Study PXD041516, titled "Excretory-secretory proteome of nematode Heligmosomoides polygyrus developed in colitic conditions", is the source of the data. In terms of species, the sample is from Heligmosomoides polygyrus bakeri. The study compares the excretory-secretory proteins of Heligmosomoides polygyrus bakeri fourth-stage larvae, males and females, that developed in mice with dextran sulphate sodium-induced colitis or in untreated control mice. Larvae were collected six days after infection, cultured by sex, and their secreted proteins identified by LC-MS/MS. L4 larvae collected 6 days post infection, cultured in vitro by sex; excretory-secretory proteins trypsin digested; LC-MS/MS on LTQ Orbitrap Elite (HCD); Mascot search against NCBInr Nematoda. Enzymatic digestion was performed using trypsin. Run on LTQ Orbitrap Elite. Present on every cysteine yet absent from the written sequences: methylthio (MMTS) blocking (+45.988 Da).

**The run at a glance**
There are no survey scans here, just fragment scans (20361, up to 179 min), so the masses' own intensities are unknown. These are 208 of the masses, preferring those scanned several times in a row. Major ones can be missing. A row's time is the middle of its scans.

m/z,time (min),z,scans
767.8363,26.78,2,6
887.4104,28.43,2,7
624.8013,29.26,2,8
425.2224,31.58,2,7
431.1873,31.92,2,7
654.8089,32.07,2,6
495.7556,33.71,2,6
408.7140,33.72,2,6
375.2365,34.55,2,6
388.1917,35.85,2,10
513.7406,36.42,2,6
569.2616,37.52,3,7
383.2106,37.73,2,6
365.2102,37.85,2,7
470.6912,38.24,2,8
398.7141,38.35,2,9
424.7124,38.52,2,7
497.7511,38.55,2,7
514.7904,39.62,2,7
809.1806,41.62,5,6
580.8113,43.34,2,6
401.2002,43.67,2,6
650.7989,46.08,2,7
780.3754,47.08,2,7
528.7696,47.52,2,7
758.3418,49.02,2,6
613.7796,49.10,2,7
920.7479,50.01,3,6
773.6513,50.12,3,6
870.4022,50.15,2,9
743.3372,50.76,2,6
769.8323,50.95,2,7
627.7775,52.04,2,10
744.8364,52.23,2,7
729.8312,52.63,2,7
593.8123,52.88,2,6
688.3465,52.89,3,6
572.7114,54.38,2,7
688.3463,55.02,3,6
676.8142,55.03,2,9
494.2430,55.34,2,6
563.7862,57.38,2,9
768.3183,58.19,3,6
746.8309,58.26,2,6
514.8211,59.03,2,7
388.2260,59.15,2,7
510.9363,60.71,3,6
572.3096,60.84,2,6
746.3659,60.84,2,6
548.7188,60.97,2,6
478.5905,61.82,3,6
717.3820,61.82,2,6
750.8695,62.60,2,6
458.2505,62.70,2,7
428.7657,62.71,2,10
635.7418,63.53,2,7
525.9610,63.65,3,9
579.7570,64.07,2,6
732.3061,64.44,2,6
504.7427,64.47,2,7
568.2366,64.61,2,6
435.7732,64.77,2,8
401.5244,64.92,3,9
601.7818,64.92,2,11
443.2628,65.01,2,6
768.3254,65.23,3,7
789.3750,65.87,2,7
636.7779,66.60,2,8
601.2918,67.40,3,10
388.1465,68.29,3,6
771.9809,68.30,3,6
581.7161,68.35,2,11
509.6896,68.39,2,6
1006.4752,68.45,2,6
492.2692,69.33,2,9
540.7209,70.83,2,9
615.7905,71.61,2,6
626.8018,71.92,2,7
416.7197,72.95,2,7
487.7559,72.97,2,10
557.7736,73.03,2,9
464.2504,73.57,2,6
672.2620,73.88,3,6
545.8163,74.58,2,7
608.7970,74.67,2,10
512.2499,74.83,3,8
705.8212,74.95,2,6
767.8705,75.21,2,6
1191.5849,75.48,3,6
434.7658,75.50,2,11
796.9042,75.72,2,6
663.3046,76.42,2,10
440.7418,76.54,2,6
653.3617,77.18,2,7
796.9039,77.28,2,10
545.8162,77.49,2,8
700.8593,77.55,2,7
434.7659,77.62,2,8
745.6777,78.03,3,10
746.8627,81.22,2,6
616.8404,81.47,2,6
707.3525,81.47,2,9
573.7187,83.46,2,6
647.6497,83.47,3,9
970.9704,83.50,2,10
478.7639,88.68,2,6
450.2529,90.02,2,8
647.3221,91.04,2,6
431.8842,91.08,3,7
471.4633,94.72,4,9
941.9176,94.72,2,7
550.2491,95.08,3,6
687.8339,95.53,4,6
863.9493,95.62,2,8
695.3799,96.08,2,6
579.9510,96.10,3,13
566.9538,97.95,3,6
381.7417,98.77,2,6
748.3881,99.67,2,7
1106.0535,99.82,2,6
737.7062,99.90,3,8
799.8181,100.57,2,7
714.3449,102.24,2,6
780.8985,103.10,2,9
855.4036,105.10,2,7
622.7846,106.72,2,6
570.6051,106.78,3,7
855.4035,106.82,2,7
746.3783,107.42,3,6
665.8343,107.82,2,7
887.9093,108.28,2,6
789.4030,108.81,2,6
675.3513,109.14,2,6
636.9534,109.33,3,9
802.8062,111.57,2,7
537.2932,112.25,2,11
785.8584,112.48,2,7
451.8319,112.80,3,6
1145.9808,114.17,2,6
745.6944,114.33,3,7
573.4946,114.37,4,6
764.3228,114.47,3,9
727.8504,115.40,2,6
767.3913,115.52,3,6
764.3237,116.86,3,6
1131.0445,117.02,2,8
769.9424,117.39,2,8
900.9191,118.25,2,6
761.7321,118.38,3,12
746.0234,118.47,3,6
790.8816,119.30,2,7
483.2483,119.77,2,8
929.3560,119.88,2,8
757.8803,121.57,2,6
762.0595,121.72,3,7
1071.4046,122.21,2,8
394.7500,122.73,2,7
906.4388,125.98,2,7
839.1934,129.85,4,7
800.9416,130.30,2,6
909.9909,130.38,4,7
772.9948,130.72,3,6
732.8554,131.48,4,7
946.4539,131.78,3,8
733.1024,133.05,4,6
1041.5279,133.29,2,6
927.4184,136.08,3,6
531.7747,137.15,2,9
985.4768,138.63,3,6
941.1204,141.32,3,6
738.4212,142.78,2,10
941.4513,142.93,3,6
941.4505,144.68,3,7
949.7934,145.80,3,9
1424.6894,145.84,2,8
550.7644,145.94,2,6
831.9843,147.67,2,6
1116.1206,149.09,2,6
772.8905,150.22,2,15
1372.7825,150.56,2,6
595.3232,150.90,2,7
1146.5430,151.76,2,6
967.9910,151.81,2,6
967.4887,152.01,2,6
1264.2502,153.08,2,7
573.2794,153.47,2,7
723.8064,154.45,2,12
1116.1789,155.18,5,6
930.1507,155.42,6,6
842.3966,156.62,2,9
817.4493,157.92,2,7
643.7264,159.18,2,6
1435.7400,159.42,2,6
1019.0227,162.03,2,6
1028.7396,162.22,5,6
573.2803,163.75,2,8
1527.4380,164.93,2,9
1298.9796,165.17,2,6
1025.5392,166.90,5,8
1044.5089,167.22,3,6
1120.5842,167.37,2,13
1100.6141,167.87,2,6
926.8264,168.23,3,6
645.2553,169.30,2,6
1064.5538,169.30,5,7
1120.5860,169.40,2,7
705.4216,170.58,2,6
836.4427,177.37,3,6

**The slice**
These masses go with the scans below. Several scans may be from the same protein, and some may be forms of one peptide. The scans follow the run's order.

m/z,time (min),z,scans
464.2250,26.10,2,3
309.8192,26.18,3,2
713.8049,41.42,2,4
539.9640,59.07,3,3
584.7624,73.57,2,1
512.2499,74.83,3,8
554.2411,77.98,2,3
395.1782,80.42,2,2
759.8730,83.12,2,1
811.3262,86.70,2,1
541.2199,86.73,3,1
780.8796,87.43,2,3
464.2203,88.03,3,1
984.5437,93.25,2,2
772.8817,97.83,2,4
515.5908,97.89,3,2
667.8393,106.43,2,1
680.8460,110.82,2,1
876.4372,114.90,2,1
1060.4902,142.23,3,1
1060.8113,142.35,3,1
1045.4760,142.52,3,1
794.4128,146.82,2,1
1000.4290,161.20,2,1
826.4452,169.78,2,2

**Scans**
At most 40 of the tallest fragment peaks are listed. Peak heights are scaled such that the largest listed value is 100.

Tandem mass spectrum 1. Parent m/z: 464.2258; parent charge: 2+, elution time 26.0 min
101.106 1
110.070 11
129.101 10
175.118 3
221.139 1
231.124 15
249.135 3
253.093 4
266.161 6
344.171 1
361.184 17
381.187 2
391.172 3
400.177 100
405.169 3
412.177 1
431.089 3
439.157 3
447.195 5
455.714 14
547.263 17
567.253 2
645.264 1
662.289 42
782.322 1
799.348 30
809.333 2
Match: KHDGEWR
Probability: 99%
Explained peaks: 175.118 = y1 | 547.263 = y4 | 662.289 = y5 | 799.348 = y6 | 400.177 = y6 2+ | 266.161 = b2 | 381.187 = b3 | 567.253 = b5 | 344.171 = y2-NH3 | 645.264 = y5-NH3 | 782.322 = y6-NH3 | 391.172 = y6-H2O 2+ | 249.135 = b2-NH3 | 101.106 = a1 | 455.714 = precursor-NH3 2+ | 253.093 = int(HD) | 439.157 = int(HDGE) | 110.070 = H immonium

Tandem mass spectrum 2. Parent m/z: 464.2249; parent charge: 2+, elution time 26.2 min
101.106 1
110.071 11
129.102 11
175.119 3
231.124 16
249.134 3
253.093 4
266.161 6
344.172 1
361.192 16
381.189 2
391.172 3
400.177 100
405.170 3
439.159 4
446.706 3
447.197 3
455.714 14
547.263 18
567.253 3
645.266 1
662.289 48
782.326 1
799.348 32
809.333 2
The same precursor as scan 1 and at about the same time. Recurring here: that scan's b2, b3, b5, y1, y4, y5, y6 and y6 2+.
Match: KHDGEWR
Probability: 99%
Explained peaks: 175.119 = y1 | 547.263 = y4 | 662.289 = y5 | 799.348 = y6 | 400.177 = y6 2+ | 266.161 = b2 | 381.189 = b3 | 567.253 = b5 | 344.172 = y2-NH3 | 645.266 = y5-NH3 | 782.326 = y6-NH3 | 391.172 = y6-H2O 2+ | 249.134 = b2-NH3 | 101.106 = a1 | 455.714 = precursor-NH3 2+ | 253.093 = int(HD) | 439.159 = int(HDGE) | 110.071 = H immonium

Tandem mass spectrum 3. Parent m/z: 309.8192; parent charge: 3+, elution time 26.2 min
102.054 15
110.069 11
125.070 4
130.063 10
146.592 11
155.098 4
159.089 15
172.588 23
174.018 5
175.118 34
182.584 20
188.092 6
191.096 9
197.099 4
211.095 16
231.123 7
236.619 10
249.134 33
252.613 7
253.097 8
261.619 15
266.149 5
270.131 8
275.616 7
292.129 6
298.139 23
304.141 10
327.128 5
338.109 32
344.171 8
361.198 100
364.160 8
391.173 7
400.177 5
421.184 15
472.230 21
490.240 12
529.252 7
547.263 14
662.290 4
Same neutral mass as scan 2, at another charge and at about the same time. The peaks in common include that scan's y1, y4, y5 and y6 2+.
Match: KHDGEWR
Probability: 99%
Explained peaks: 175.118 = y1 | 361.198 = y2 | 490.240 = y3 | 547.263 = y4 | 662.290 = y5 | 400.177 = y6 2+ | 191.096 = b3 2+ | 344.171 = y2-NH3 | 172.588 = y2-NH3 2+ | 472.230 = y3-H2O | 236.619 = y3-H2O 2+ | 529.252 = y4-H2O | 391.173 = y6-H2O 2+ | 249.134 = b2-NH3 | 125.070 = b2-NH3 2+ | 364.160 = b3-NH3 | 182.584 = b3-NH3 2+ | 421.184 = b4-NH3 | 211.095 = b4-NH3 2+ | 275.616 = b5-NH3 2+ | 304.141 = precursor-NH3 3+ | 102.054 = E immonium | 110.069 = H immonium | 159.089 = W immonium

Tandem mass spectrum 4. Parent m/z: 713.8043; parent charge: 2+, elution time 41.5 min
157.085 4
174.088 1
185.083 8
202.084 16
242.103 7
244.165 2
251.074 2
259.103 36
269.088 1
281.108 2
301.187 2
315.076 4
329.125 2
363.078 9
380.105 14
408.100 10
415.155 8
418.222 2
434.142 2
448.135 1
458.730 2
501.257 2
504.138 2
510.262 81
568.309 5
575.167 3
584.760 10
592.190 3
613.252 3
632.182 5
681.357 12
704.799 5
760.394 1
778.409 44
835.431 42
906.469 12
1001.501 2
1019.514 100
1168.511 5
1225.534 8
Match: not identified

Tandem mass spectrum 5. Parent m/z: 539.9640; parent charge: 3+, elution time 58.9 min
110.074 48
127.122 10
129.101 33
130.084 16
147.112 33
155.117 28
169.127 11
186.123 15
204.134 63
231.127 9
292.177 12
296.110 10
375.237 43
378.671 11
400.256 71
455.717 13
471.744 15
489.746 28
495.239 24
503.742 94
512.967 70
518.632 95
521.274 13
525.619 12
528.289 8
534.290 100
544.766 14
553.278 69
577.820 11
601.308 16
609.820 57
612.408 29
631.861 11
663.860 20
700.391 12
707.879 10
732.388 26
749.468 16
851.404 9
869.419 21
Match: no peptide assigned

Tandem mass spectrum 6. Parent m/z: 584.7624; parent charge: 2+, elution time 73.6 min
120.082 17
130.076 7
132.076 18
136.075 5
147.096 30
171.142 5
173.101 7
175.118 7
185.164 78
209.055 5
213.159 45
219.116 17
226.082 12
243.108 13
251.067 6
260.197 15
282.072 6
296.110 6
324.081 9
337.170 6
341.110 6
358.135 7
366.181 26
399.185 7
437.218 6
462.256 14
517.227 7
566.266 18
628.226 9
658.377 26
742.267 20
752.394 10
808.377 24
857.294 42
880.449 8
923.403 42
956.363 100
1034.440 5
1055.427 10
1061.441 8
Match: LVVDNGSGMCK
Probability: 99%
Explained peaks: 296.110 = y2 | 628.226 = y6 | 742.267 = y7 | 857.294 = y8 | 956.363 = y9 | 1055.427 = y10 | 213.159 = b2 | 185.164 = a2

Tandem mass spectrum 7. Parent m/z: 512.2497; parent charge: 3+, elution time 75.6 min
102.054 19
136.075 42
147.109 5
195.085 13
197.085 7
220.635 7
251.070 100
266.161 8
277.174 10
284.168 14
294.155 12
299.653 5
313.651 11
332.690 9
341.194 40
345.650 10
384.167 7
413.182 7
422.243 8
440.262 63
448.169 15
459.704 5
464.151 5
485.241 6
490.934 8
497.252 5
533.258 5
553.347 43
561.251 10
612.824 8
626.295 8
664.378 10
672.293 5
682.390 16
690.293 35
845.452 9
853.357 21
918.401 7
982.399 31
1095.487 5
Match: M(+15.99)YHIEYEIVGHK
Probability: 99%
Explained peaks: 341.194 = y3 | 440.262 = y4 | 220.635 = y4 2+ | 553.347 = y5 | 277.174 = y5 2+ | 682.390 = y6 | 845.452 = y7 | 612.824 = y10 2+ | 448.169 = b3 | 561.251 = b4 | 690.293 = b5 | 345.650 = b5 2+ | 853.357 = b6 | 982.399 = b7 | 1095.487 = b8 | 626.295 = b10 2+ | 266.161 = y2-H2O | 664.378 = y6-H2O | 332.690 = y6-H2O 2+ | 384.167 = b3-CH4SO | 497.252 = b4-CH4SO | 918.401 = b7-CH4SO | 533.258 = a4 | 294.155 = int(VGH) | 102.054 = E immonium | 136.075 = Y immonium

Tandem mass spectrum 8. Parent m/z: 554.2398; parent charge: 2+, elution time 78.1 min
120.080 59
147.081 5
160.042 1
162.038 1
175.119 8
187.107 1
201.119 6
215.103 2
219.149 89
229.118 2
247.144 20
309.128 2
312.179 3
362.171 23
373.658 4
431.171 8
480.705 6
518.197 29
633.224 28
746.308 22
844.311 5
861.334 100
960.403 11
Match: FVDLDGCHR
Probability: 99%
Explained peaks: 175.119 = y1 | 312.179 = y2 | 518.197 = y4 | 633.224 = y5 | 746.308 = y6 | 373.658 = y6 2+ | 861.334 = y7 | 431.171 = y7 2+ | 960.403 = y8 | 480.705 = y8 2+ | 247.144 = b2 | 362.171 = b3 | 844.311 = y7-NH3 | 219.149 = a2 | 187.107 = int(VD-CO) | 215.103 = int(VD) | 229.118 = int(DL) | 120.080 = F immonium

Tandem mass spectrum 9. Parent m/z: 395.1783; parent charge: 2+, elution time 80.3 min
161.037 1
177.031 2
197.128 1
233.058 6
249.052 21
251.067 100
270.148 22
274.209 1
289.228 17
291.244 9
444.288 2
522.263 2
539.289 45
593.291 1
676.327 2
Match: no confident match

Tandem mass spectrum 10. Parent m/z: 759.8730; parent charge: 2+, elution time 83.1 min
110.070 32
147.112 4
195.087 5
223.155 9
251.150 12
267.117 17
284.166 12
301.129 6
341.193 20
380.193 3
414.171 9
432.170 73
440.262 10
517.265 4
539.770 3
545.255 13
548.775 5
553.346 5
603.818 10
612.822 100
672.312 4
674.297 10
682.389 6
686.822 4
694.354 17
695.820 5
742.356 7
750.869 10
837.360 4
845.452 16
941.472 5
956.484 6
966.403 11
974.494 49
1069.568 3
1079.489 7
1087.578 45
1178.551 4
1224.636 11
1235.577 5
Against scan 7, this peptide measures about 16.00 Da lighter. Shared peaks include that scan's y3, y4, y5, y6, y7 and y10 2+. Shifted by that mass: scan 7's b3 to 432.170, b4 to 545.255, b5 to 674.297, b6 to 837.360, b7 to 966.403.
Match: MYHIEYEIVGHK
Probability: 99%
Explained peaks: 147.112 = y1 | 341.193 = y3 | 440.262 = y4 | 553.346 = y5 | 682.389 = y6 | 845.452 = y7 | 974.494 = y8 | 1087.578 = y9 | 1224.636 = y10 | 612.822 = y10 2+ | 694.354 = y11 2+ | 432.170 = b3 | 545.255 = b4 | 674.297 = b5 | 837.360 = b6 | 966.403 = b7 | 1079.489 = b8 | 1178.551 = b9 | 1235.577 = b10 | 686.822 = b11 2+ | 956.484 = y8-H2O | 1069.568 = y9-H2O | 603.818 = y10-H2O 2+ | 267.117 = a2 | 750.869 = precursor-H2O 2+ | 195.087 = int(GH) | 223.155 = int(HI-CO) | 251.150 = int(HI) | 301.129 = int(YH) | 380.193 = int(HIE) | 110.070 = H immonium

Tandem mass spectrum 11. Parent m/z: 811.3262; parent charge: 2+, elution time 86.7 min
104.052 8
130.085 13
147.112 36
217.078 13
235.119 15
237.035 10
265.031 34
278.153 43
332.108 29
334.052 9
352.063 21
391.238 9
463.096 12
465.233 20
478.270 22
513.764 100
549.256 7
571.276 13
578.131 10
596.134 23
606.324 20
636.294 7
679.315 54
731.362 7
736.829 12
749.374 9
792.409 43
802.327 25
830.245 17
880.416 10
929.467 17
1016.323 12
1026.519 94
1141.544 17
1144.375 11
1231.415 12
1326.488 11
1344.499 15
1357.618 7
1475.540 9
Match: CDSEDPHWQSLMK
Probability: 75%
Explained peaks: 147.112 = y1 | 278.153 = y2 | 391.238 = y3 | 478.270 = y4 | 606.324 = y5 | 792.409 = y6 | 929.467 = y7 | 465.233 = y7 2+ | 1026.519 = y8 | 513.764 = y8 2+ | 1141.544 = y9 | 571.276 = y9 2+ | 1357.618 = y11 | 679.315 = y11 2+ | 736.829 = y12 2+ | 265.031 = b2 | 352.063 = b3 | 596.134 = b5 | 830.245 = b7 | 1016.323 = b8 | 1144.375 = b9 | 1231.415 = b10 | 1344.499 = b11 | 1475.540 = b12 | 130.085 = y1-NH3 | 334.052 = b3-H2O | 463.096 = b4-H2O | 1326.488 = b11-H2O | 237.035 = a2 | 802.327 = precursor-H2O 2+ | 235.119 = int(PH) | 332.108 = int(DSE) | 549.256 = int(PHWQ) | 749.374 = int(PHWQSL) | 104.052 = M immonium

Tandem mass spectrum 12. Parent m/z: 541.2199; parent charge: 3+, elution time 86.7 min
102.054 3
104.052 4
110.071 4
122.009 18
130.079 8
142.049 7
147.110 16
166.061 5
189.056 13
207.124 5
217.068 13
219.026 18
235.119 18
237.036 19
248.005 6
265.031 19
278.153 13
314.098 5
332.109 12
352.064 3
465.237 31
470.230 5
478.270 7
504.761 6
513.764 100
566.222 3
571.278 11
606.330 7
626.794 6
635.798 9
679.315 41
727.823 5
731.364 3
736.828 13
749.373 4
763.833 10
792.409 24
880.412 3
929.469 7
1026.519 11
Match: CDSEDPHWQSLMK
Probability: 75%
Explained peaks: 278.153 = y2 | 478.270 = y4 | 606.330 = y5 | 792.409 = y6 | 929.469 = y7 | 465.237 = y7 2+ | 1026.519 = y8 | 513.764 = y8 2+ | 571.278 = y9 2+ | 635.798 = y10 2+ | 679.315 = y11 2+ | 736.828 = y12 2+ | 265.031 = b2 | 352.064 = b3 | 504.761 = y8-H2O 2+ | 626.794 = y10-H2O 2+ | 727.823 = y12-H2O 2+ | 122.009 = a1 | 237.036 = a2 | 207.124 = int(PH-CO) | 235.119 = int(PH) | 314.098 = int(DSE-H2O) | 332.109 = int(DSE) | 749.373 = int(PHWQSL) | 102.054 = E immonium | 104.052 = M immonium | 110.071 = H immonium

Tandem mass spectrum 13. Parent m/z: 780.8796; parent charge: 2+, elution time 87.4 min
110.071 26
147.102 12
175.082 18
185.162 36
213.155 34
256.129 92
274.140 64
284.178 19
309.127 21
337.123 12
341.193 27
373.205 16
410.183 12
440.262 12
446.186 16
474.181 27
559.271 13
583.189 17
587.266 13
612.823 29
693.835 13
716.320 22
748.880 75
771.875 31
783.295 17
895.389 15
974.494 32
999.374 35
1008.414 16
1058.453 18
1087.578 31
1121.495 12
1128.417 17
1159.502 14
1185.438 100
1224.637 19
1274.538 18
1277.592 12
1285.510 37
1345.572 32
Against scan 7, the neutral mass is about 26.02 Da heavier. The peaks in common include scan 7's y3, y4 and y10 2+. Moved by the same mass: scan 7's b3 to 474.181, b4 to 587.266, b7 to 1008.414, b8 to 1121.495.
Match: (+26.02)-M(+15.99)YHIEYEIVGHK
Probability: 50%
Explained peaks: 341.193 = y3 | 440.262 = y4 | 974.494 = y8 | 1087.578 = y9 | 1224.637 = y10 | 612.823 = y10 2+ | 337.123 = b2 | 474.181 = b3 | 587.266 = b4 | 1008.414 = b7 | 1121.495 = b8 | 1277.592 = b10 | 410.183 = b3-CH4SO | 309.127 = a2 | 446.186 = a3 | 559.271 = a4 | 748.880 = precursor-CH4SO 2+ | 771.875 = precursor-H2O 2+ | 110.071 = H immonium

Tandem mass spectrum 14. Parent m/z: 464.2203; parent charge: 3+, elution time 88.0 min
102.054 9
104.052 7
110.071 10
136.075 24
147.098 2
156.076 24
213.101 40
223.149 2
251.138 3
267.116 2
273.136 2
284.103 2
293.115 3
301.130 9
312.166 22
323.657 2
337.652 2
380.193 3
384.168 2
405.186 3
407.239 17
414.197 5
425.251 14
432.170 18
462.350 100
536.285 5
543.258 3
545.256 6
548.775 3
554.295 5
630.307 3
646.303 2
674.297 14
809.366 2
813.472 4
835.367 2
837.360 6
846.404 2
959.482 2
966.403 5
Relative to scan 10, this peptide measures about 128.09 Da lighter. The peaks in common include scan 10's b3, b4, b5, b6 and b7. Shifted by that mass: that scan's y3 to 213.101 (y2 here), y4 to 312.166 (y3 here), y5 to 425.251 (y4 here), y6 to 554.295 (y5 here), y8 to 846.404 (y7 here).
Match: MYHIEYEIVGH
Probability: 99%
Explained peaks: 156.076 = y1 | 213.101 = y2 | 312.166 = y3 | 425.251 = y4 | 554.295 = y5 | 846.404 = y7 | 959.482 = y8 | 548.775 = y9 2+ | 630.307 = y10 2+ | 432.170 = b3 | 545.256 = b4 | 674.297 = b5 | 337.652 = b5 2+ | 837.360 = b6 | 966.403 = b7 | 407.239 = y4-H2O | 536.285 = y5-H2O | 267.116 = a2 | 646.303 = a5 | 809.366 = a6 | 273.136 = int(YH-CO) | 293.115 = int(EY) | 301.130 = int(YH) | 380.193 = int(HIE) | 543.258 = int(YHIE) | 102.054 = E immonium | 104.052 = M immonium | 110.071 = H immonium | 136.075 = Y immonium

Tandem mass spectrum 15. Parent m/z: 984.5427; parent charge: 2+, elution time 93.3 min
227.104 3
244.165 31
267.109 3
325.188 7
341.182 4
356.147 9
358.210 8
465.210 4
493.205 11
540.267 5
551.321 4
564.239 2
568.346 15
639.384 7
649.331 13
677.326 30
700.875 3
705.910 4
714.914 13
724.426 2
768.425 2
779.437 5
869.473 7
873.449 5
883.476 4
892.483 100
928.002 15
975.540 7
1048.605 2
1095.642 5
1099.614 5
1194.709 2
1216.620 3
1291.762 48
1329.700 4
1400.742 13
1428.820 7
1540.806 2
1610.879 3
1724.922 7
Match: IAPEEHPVLLTEAPLNPK
Probability: 99%
Explained peaks: 244.165 = y2 | 358.210 = y3 | 568.346 = y5 | 639.384 = y6 | 768.425 = y7 | 869.473 = y8 | 1095.642 = y10 | 1194.709 = y11 | 1291.762 = y12 | 1428.820 = y13 | 714.914 = y13 2+ | 779.437 = y14 2+ | 892.483 = y16 2+ | 928.002 = y17 2+ | 540.267 = b5 | 677.326 = b6 | 873.449 = b8 | 1099.614 = b10 | 1329.700 = b12 | 1400.742 = b13 | 700.875 = b13 2+ | 1610.879 = b15 | 1724.922 = b16 | 341.182 = y3-NH3 | 551.321 = y5-NH3 | 705.910 = y13-H2O 2+ | 883.476 = y16-H2O 2+ | 649.331 = a6 | 975.540 = precursor-H2O 2+ | 227.104 = int(PE) | 267.109 = int(EH) | 325.188 = int(PLN) | 356.147 = int(PEE) | 493.205 = int(PEEH)

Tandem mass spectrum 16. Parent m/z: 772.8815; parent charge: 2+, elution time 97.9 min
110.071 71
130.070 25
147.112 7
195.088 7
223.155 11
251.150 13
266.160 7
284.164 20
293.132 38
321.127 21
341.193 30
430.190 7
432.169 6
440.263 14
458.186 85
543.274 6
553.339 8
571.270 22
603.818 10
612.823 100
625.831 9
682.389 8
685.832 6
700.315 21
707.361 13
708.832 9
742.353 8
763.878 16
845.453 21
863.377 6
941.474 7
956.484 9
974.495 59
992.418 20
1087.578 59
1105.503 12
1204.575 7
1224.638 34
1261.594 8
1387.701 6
Compared with scan 10, the neutral mass is about 26.02 Da heavier. The peaks in common include scan 10's y3, y4, y6, y7, y8, y9, y10 and y10 2+. Shifted by that mass: that scan's b3 to 458.186, b4 to 571.270, b5 to 700.315, b6 to 863.377, b7 to 992.418.
Match: (+26.02)-MYHIEYEIVGHK
Probability: 85%
Explained peaks: 147.112 = y1 | 341.193 = y3 | 440.263 = y4 | 682.389 = y6 | 845.453 = y7 | 974.495 = y8 | 1087.578 = y9 | 1224.638 = y10 | 612.823 = y10 2+ | 1387.701 = y11 | 321.127 = b2 | 458.186 = b3 | 571.270 = b4 | 700.315 = b5 | 863.377 = b6 | 992.418 = b7 | 1105.503 = b8 | 1204.575 = b9 | 1261.594 = b10 | 266.160 = y2-H2O | 956.484 = y8-H2O | 603.818 = y10-H2O 2+ | 130.070 = a1 | 293.132 = a2 | 430.190 = a3 | 543.274 = a4 | 763.878 = precursor-H2O 2+ | 195.088 = int(GH) | 223.155 = int(HI-CO) | 251.150 = int(HI) | 110.071 = H immonium

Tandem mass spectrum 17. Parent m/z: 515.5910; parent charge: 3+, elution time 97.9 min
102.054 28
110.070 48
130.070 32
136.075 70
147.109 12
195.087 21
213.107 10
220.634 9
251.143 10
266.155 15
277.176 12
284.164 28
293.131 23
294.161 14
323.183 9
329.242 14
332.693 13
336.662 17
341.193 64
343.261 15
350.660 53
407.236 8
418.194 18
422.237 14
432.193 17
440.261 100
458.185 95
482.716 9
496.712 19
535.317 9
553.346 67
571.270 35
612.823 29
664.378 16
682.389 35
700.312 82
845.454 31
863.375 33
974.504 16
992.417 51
The same neutral mass as scan 16, in a different charge state and at about the same time. Recurring here: scan 16's b5, b6, b7, y3, y4, y6, y7 and y10 2+.
Match: (+26.02)-MYHIEYEIVGHK
Probability: 85%
Explained peaks: 341.193 = y3 | 440.261 = y4 | 220.634 = y4 2+ | 553.346 = y5 | 277.176 = y5 2+ | 682.389 = y6 | 845.454 = y7 | 612.823 = y10 2+ | 458.185 = b3 | 571.270 = b4 | 700.312 = b5 | 350.660 = b5 2+ | 863.375 = b6 | 432.193 = b6 2+ | 992.417 = b7 | 496.712 = b7 2+ | 323.183 = y3-H2O | 664.378 = y6-H2O | 332.693 = y6-H2O 2+ | 130.070 = a1 | 293.131 = a2 | 195.087 = int(GH) | 102.054 = E immonium | 110.070 = H immonium | 136.075 = Y immonium

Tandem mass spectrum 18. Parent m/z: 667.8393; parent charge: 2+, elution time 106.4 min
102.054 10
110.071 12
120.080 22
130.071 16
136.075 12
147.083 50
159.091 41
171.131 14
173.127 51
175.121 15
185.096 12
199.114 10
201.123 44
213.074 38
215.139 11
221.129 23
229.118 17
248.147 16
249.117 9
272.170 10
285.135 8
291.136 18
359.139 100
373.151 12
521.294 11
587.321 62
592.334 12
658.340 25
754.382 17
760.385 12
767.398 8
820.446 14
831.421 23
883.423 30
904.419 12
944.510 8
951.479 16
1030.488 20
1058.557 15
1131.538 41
Match: QFNLADDELLR with an M+1 precursor
Probability: 85%
Explained peaks: 175.121 = y1 | 760.385 = y6 | 831.421 = y7 | 944.510 = y8 | 1058.557 = y9 | 373.151 = b3-NH3 | 658.340 = precursor-H2O 2+ | 102.054 = E immonium | 120.080 = F immonium

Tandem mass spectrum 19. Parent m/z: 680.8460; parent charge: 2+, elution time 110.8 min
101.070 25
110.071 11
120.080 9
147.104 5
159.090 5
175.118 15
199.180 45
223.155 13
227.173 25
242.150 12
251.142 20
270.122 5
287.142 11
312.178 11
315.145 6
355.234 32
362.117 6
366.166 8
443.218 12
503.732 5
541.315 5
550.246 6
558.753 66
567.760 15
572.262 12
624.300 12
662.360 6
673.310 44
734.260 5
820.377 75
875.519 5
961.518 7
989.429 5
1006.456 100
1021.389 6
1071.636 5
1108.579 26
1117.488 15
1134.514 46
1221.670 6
Match: LLQWFTEMHR
Probability: 99%
Explained peaks: 175.118 = y1 | 312.178 = y2 | 443.218 = y3 | 572.262 = y4 | 673.310 = y5 | 820.377 = y6 | 1006.456 = y7 | 503.732 = y7 2+ | 1134.514 = y8 | 567.760 = y8 2+ | 624.300 = y9 2+ | 227.173 = b2 | 355.234 = b3 | 541.315 = b4 | 989.429 = y7-NH3 | 1117.488 = y8-NH3 | 558.753 = y8-H2O 2+ | 199.180 = a2 | 242.150 = int(LQ) | 315.145 = int(QW) | 101.070 = Q immonium | 110.071 = H immonium | 120.080 = F immonium | 159.090 = W immonium

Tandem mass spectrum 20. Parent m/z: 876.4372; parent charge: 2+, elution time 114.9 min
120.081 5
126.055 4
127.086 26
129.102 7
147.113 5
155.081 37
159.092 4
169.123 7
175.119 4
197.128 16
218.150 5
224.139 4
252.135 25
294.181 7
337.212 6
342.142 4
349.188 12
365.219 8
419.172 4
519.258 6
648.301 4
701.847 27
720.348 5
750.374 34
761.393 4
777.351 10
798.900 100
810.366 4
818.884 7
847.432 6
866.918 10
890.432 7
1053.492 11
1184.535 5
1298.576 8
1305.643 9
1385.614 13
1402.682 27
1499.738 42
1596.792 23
Match: GPPPPPFLEDVTEEAR with an M+1 precursor
Probability: 90%
Explained peaks: 175.119 = y1 | 1305.643 = y11 | 1402.682 = y12 | 701.847 = y12 2+ | 1499.738 = y13 | 750.374 = y13 2+ | 1596.792 = y14 | 798.900 = y14 2+ | 847.432 = y15 2+ | 155.081 = b2 | 252.135 = b3 | 349.188 = b4 | 127.086 = a2 | 224.139 = a3 | 120.081 = F immonium

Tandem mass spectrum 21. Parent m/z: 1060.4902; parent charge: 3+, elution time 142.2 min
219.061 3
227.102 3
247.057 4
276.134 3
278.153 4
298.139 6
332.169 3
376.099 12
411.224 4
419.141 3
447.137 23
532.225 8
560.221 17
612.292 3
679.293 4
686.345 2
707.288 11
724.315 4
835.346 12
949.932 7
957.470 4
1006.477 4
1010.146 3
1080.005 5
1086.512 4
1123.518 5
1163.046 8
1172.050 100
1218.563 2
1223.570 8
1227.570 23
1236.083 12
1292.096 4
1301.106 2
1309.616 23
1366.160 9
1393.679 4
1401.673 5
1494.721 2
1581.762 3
Match: CPEALFQPSFLGMESTGIHETTYNSIMK with an M+2 precursor
Probability: 99%
Explained peaks: 278.153 = y2 | 957.470 = y8 | 1086.512 = y9 | 1223.570 = y10 | 612.292 = y10 2+ | 1393.679 = y12 | 1494.721 = y13 | 1581.762 = y14 | 949.932 = y17 2+ | 1006.477 = y18 2+ | 1080.005 = y19 2+ | 1123.518 = y20 2+ | 1172.050 = y21 2+ | 1236.083 = y22 2+ | 1309.616 = y23 2+ | 1366.160 = y24 2+ | 1401.673 = y25 2+ | 1010.146 = y27 3+ | 247.057 = b2 | 376.099 = b3 | 447.137 = b4 | 560.221 = b5 | 707.288 = b6 | 835.346 = b7 | 1163.046 = y21-H2O 2+ | 1227.570 = y22-NH3 2+ | 1301.106 = y23-NH3 2+ | 219.061 = a2 | 419.141 = a4 | 532.225 = a5 | 679.293 = a6 | 227.102 = int(PE) | 276.134 = int(FQ) | 298.139 = int(PEA) | 411.224 = int(PEAL) | 686.345 = int(PEALFQ)

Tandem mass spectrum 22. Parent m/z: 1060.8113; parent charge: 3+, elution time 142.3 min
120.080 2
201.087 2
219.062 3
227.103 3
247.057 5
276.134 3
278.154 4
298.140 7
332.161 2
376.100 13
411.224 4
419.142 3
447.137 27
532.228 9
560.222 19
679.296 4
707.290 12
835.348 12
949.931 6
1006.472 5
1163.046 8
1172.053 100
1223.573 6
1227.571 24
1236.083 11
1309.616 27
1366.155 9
Match: CPEALFQPSFLGMESTGIHETTYNSIMK with an M+3 precursor
Probability: 90%
Explained peaks: 278.154 = y2 | 1223.573 = y10 | 949.931 = y17 2+ | 1006.472 = y18 2+ | 1172.053 = y21 2+ | 1236.083 = y22 2+ | 1309.616 = y23 2+ | 1366.155 = y24 2+ | 247.057 = b2 | 376.100 = b3 | 447.137 = b4 | 560.222 = b5 | 707.290 = b6 | 835.348 = b7 | 1163.046 = y21-H2O 2+ | 1227.571 = y22-NH3 2+ | 219.062 = a2 | 419.142 = a4 | 532.228 = a5 | 679.296 = a6 | 201.087 = int(EA) | 227.103 = int(PE) | 276.134 = int(FQ) | 298.140 = int(PEA) | 332.161 = int(PSF) | 411.224 = int(PEAL) | 120.080 = F immonium

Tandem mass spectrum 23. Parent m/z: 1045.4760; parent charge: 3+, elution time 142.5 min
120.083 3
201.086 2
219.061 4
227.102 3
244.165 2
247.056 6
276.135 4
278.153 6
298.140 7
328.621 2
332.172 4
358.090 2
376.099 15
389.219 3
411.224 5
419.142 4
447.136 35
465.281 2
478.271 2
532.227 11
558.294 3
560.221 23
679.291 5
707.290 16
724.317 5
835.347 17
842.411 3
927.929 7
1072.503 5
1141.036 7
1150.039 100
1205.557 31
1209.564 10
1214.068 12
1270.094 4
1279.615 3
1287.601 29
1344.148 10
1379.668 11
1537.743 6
Match: CPEALFQPSFLGMESAGIHETSYNSIMK with an M+1 precursor
Probability: 99%
Explained peaks: 278.153 = y2 | 478.271 = y4 | 842.411 = y7 | 1072.503 = y9 | 1209.564 = y10 | 1379.668 = y12 | 1537.743 = y14 | 927.929 = y17 2+ | 1150.039 = y21 2+ | 1214.068 = y22 2+ | 1287.601 = y23 2+ | 1344.148 = y24 2+ | 247.056 = b2 | 376.099 = b3 | 447.136 = b4 | 560.221 = b5 | 707.290 = b6 | 835.347 = b7 | 1141.036 = y21-H2O 2+ | 1205.557 = y22-NH3 2+ | 358.090 = b3-H2O | 219.061 = a2 | 419.142 = a4 | 532.227 = a5 | 679.291 = a6 | 201.086 = int(EA) | 227.102 = int(PE) | 276.135 = int(FQ) | 298.140 = int(PEA) | 389.219 = int(LFQ) | 411.224 = int(PEAL) | 558.294 = int(PEALF) | 120.083 = F immonium

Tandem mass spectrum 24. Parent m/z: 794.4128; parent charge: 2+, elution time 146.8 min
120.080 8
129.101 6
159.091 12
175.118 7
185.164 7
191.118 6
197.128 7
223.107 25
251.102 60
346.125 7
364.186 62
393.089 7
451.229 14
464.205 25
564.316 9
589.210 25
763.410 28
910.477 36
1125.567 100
Match: SYLVSQFAQIFER
Probability: 99%
Explained peaks: 175.118 = y1 | 451.229 = y3 | 564.316 = y4 | 763.410 = y6 | 910.477 = y7 | 1125.567 = y9 | 251.102 = b2 | 364.186 = b3 | 223.107 = a2 | 120.080 = F immonium

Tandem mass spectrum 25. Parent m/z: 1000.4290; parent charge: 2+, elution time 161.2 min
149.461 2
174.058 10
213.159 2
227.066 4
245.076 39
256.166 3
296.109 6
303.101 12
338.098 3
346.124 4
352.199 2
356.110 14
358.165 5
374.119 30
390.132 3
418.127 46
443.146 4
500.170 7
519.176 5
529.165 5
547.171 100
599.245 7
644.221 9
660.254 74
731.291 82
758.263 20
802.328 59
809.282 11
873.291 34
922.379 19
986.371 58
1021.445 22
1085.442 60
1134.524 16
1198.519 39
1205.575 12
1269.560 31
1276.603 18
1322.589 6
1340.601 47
Match: (+42.01)-MEDEIAALVIDNGSGM(+15.99)CK
Probability: 99%
Explained peaks: 296.109 = y2 | 443.146 = y3 | 500.170 = y4 | 644.221 = y6 | 758.263 = y7 | 873.291 = y8 | 986.371 = y9 | 1085.442 = y10 | 1198.519 = y11 | 1269.560 = y12 | 1340.601 = y13 | 174.058 = b1 | 303.101 = b2 | 418.127 = b3 | 547.171 = b4 | 660.254 = b5 | 731.291 = b6 | 802.328 = b7 | 922.379 = y9-CH4SO | 1021.445 = y10-CH4SO | 1134.524 = y11-CH4SO | 1276.603 = y13-CH4SO | 1322.589 = y13-H2O | 529.165 = b4-H2O | 390.132 = a3 | 519.176 = a4 | 213.159 = int(LV) | 227.066 = int(ED-H2O) | 245.076 = int(ED) | 256.166 = int(IAA) | 356.110 = int(EDE-H2O) | 374.119 = int(EDE)

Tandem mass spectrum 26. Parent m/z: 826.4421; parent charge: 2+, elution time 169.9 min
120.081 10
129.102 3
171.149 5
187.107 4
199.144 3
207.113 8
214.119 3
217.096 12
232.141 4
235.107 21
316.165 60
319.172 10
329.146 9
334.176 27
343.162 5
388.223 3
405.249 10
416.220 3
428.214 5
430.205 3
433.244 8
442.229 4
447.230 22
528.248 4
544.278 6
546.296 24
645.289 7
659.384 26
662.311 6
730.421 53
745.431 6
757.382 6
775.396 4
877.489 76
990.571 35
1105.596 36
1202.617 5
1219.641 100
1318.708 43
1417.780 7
Match: FSVVNDLFALVQSGR
Probability: 99%
Explained peaks: 232.141 = y2 | 319.172 = y3 | 447.230 = y4 | 546.296 = y5 | 659.384 = y6 | 730.421 = y7 | 877.489 = y8 | 990.571 = y9 | 1105.596 = y10 | 1219.641 = y11 | 1318.708 = y12 | 1417.780 = y13 | 235.107 = b2 | 334.176 = b3 | 433.244 = b4 | 662.311 = b6 | 775.396 = b7 | 430.205 = y4-NH3 | 1202.617 = y11-NH3 | 217.096 = b2-H2O | 316.165 = b3-H2O | 645.289 = b6-NH3 | 757.382 = b7-H2O | 207.113 = a2 | 405.249 = a4 | 171.149 = int(VV-CO) | 187.107 = int(SV) | 199.144 = int(VV) | 214.119 = int(VN) | 329.146 = int(VND) | 343.162 = int(NDL) | 428.214 = int(VVND) | 442.229 = int(VNDL) | 120.081 = F immonium

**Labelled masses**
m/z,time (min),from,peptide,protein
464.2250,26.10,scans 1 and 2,KHDGEWR,SnoaL-like domain-containing protein (A0A183F2I9)
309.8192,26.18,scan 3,KHDGEWR,SnoaL-like domain-containing protein (A0A183F2I9)
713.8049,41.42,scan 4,unassigned,-
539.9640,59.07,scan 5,unassigned,-
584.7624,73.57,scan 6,LVVDNGSGMCK,Actin (A0A183GCY5)
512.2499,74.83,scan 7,M(+15.99)YHIEYEIVGHK,SnoaL-like domain-containing protein (A0A183F2I9)
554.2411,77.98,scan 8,FVDLDGCHR,Nuclear disruption protein (A0A183F610)
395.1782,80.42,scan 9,unassigned,-
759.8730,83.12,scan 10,MYHIEYEIVGHK,SnoaL-like domain-containing protein (A0A183F2I9)
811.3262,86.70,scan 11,CDSEDPHWQSLMK (uncertain),-
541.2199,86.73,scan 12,CDSEDPHWQSLMK (uncertain),-
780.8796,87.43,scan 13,(+26.02)-M(+15.99)YHIEYEIVGHK (uncertain),"SnoaL-like domain-containing protein (A0A183F2I9), if the peptide is right"
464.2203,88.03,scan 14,MYHIEYEIVGH,SnoaL-like domain-containing protein (A0A183F2I9)
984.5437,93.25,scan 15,IAPEEHPVLLTEAPLNPK,a variant or close relative of Actin (A0A183GCY5)
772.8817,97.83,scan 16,(+26.02)-MYHIEYEIVGHK,SnoaL-like domain-containing protein (A0A183F2I9)
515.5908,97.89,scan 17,(+26.02)-MYHIEYEIVGHK,SnoaL-like domain-containing protein (A0A183F2I9)
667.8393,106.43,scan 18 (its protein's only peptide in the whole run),QFNLADDELLR with an M+1 precursor,Alpha-amylase_C domain-containing protein (A0A183GS71) (rests on one peptide)
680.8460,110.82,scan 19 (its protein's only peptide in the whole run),LLQWFTEMHR,HTH_48 domain-containing protein (A0A183FYI1) (rests on one peptide)
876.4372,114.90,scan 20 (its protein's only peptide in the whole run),GPPPPPFLEDVTEEAR with an M+1 precursor,DUF148 domain-containing protein (A0A183FWJ5) (rests on one peptide)
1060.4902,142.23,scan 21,CPEALFQPSFLGMESTGIHETTYNSIMK with an M+2 precursor,a variant or close relative of Actin (A0A183GCY5)
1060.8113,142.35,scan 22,CPEALFQPSFLGMESTGIHETTYNSIMK with an M+3 precursor,a variant or close relative of Actin (A0A183GCY5)
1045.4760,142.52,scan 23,CPEALFQPSFLGMESAGIHETSYNSIMK with an M+1 precursor,Actin (A0A183GCY5)
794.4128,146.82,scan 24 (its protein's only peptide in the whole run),SYLVSQFAQIFER,Phospholipase D domain protein (A0A183GPL5) (rests on one peptide)
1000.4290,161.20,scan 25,(+42.01)-MEDEIAALVIDNGSGM(+15.99)CK,a variant or close relative of Actin (A0A183GCY5)
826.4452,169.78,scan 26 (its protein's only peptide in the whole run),FSVVNDLFALVQSGR,Puromycin-sensitive aminopeptidase (A0A183GG91) (rests on one peptide)

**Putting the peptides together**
- Scans 1, 2, 3, 7, 10, 14, 16 and 17: 3 peptides of SnoaL-like domain-containing protein (HPBE_LOCUS351, A0A183F2I9). These scans cover residues 133-151 of its 151 residues. Scan 13 may belong here too.
- Scans 6, 15, 21, 22, 23 and 25: 5 peptides of Actin (HPBE_LOCUS20066, A0A183GCY5) or of its close relatives.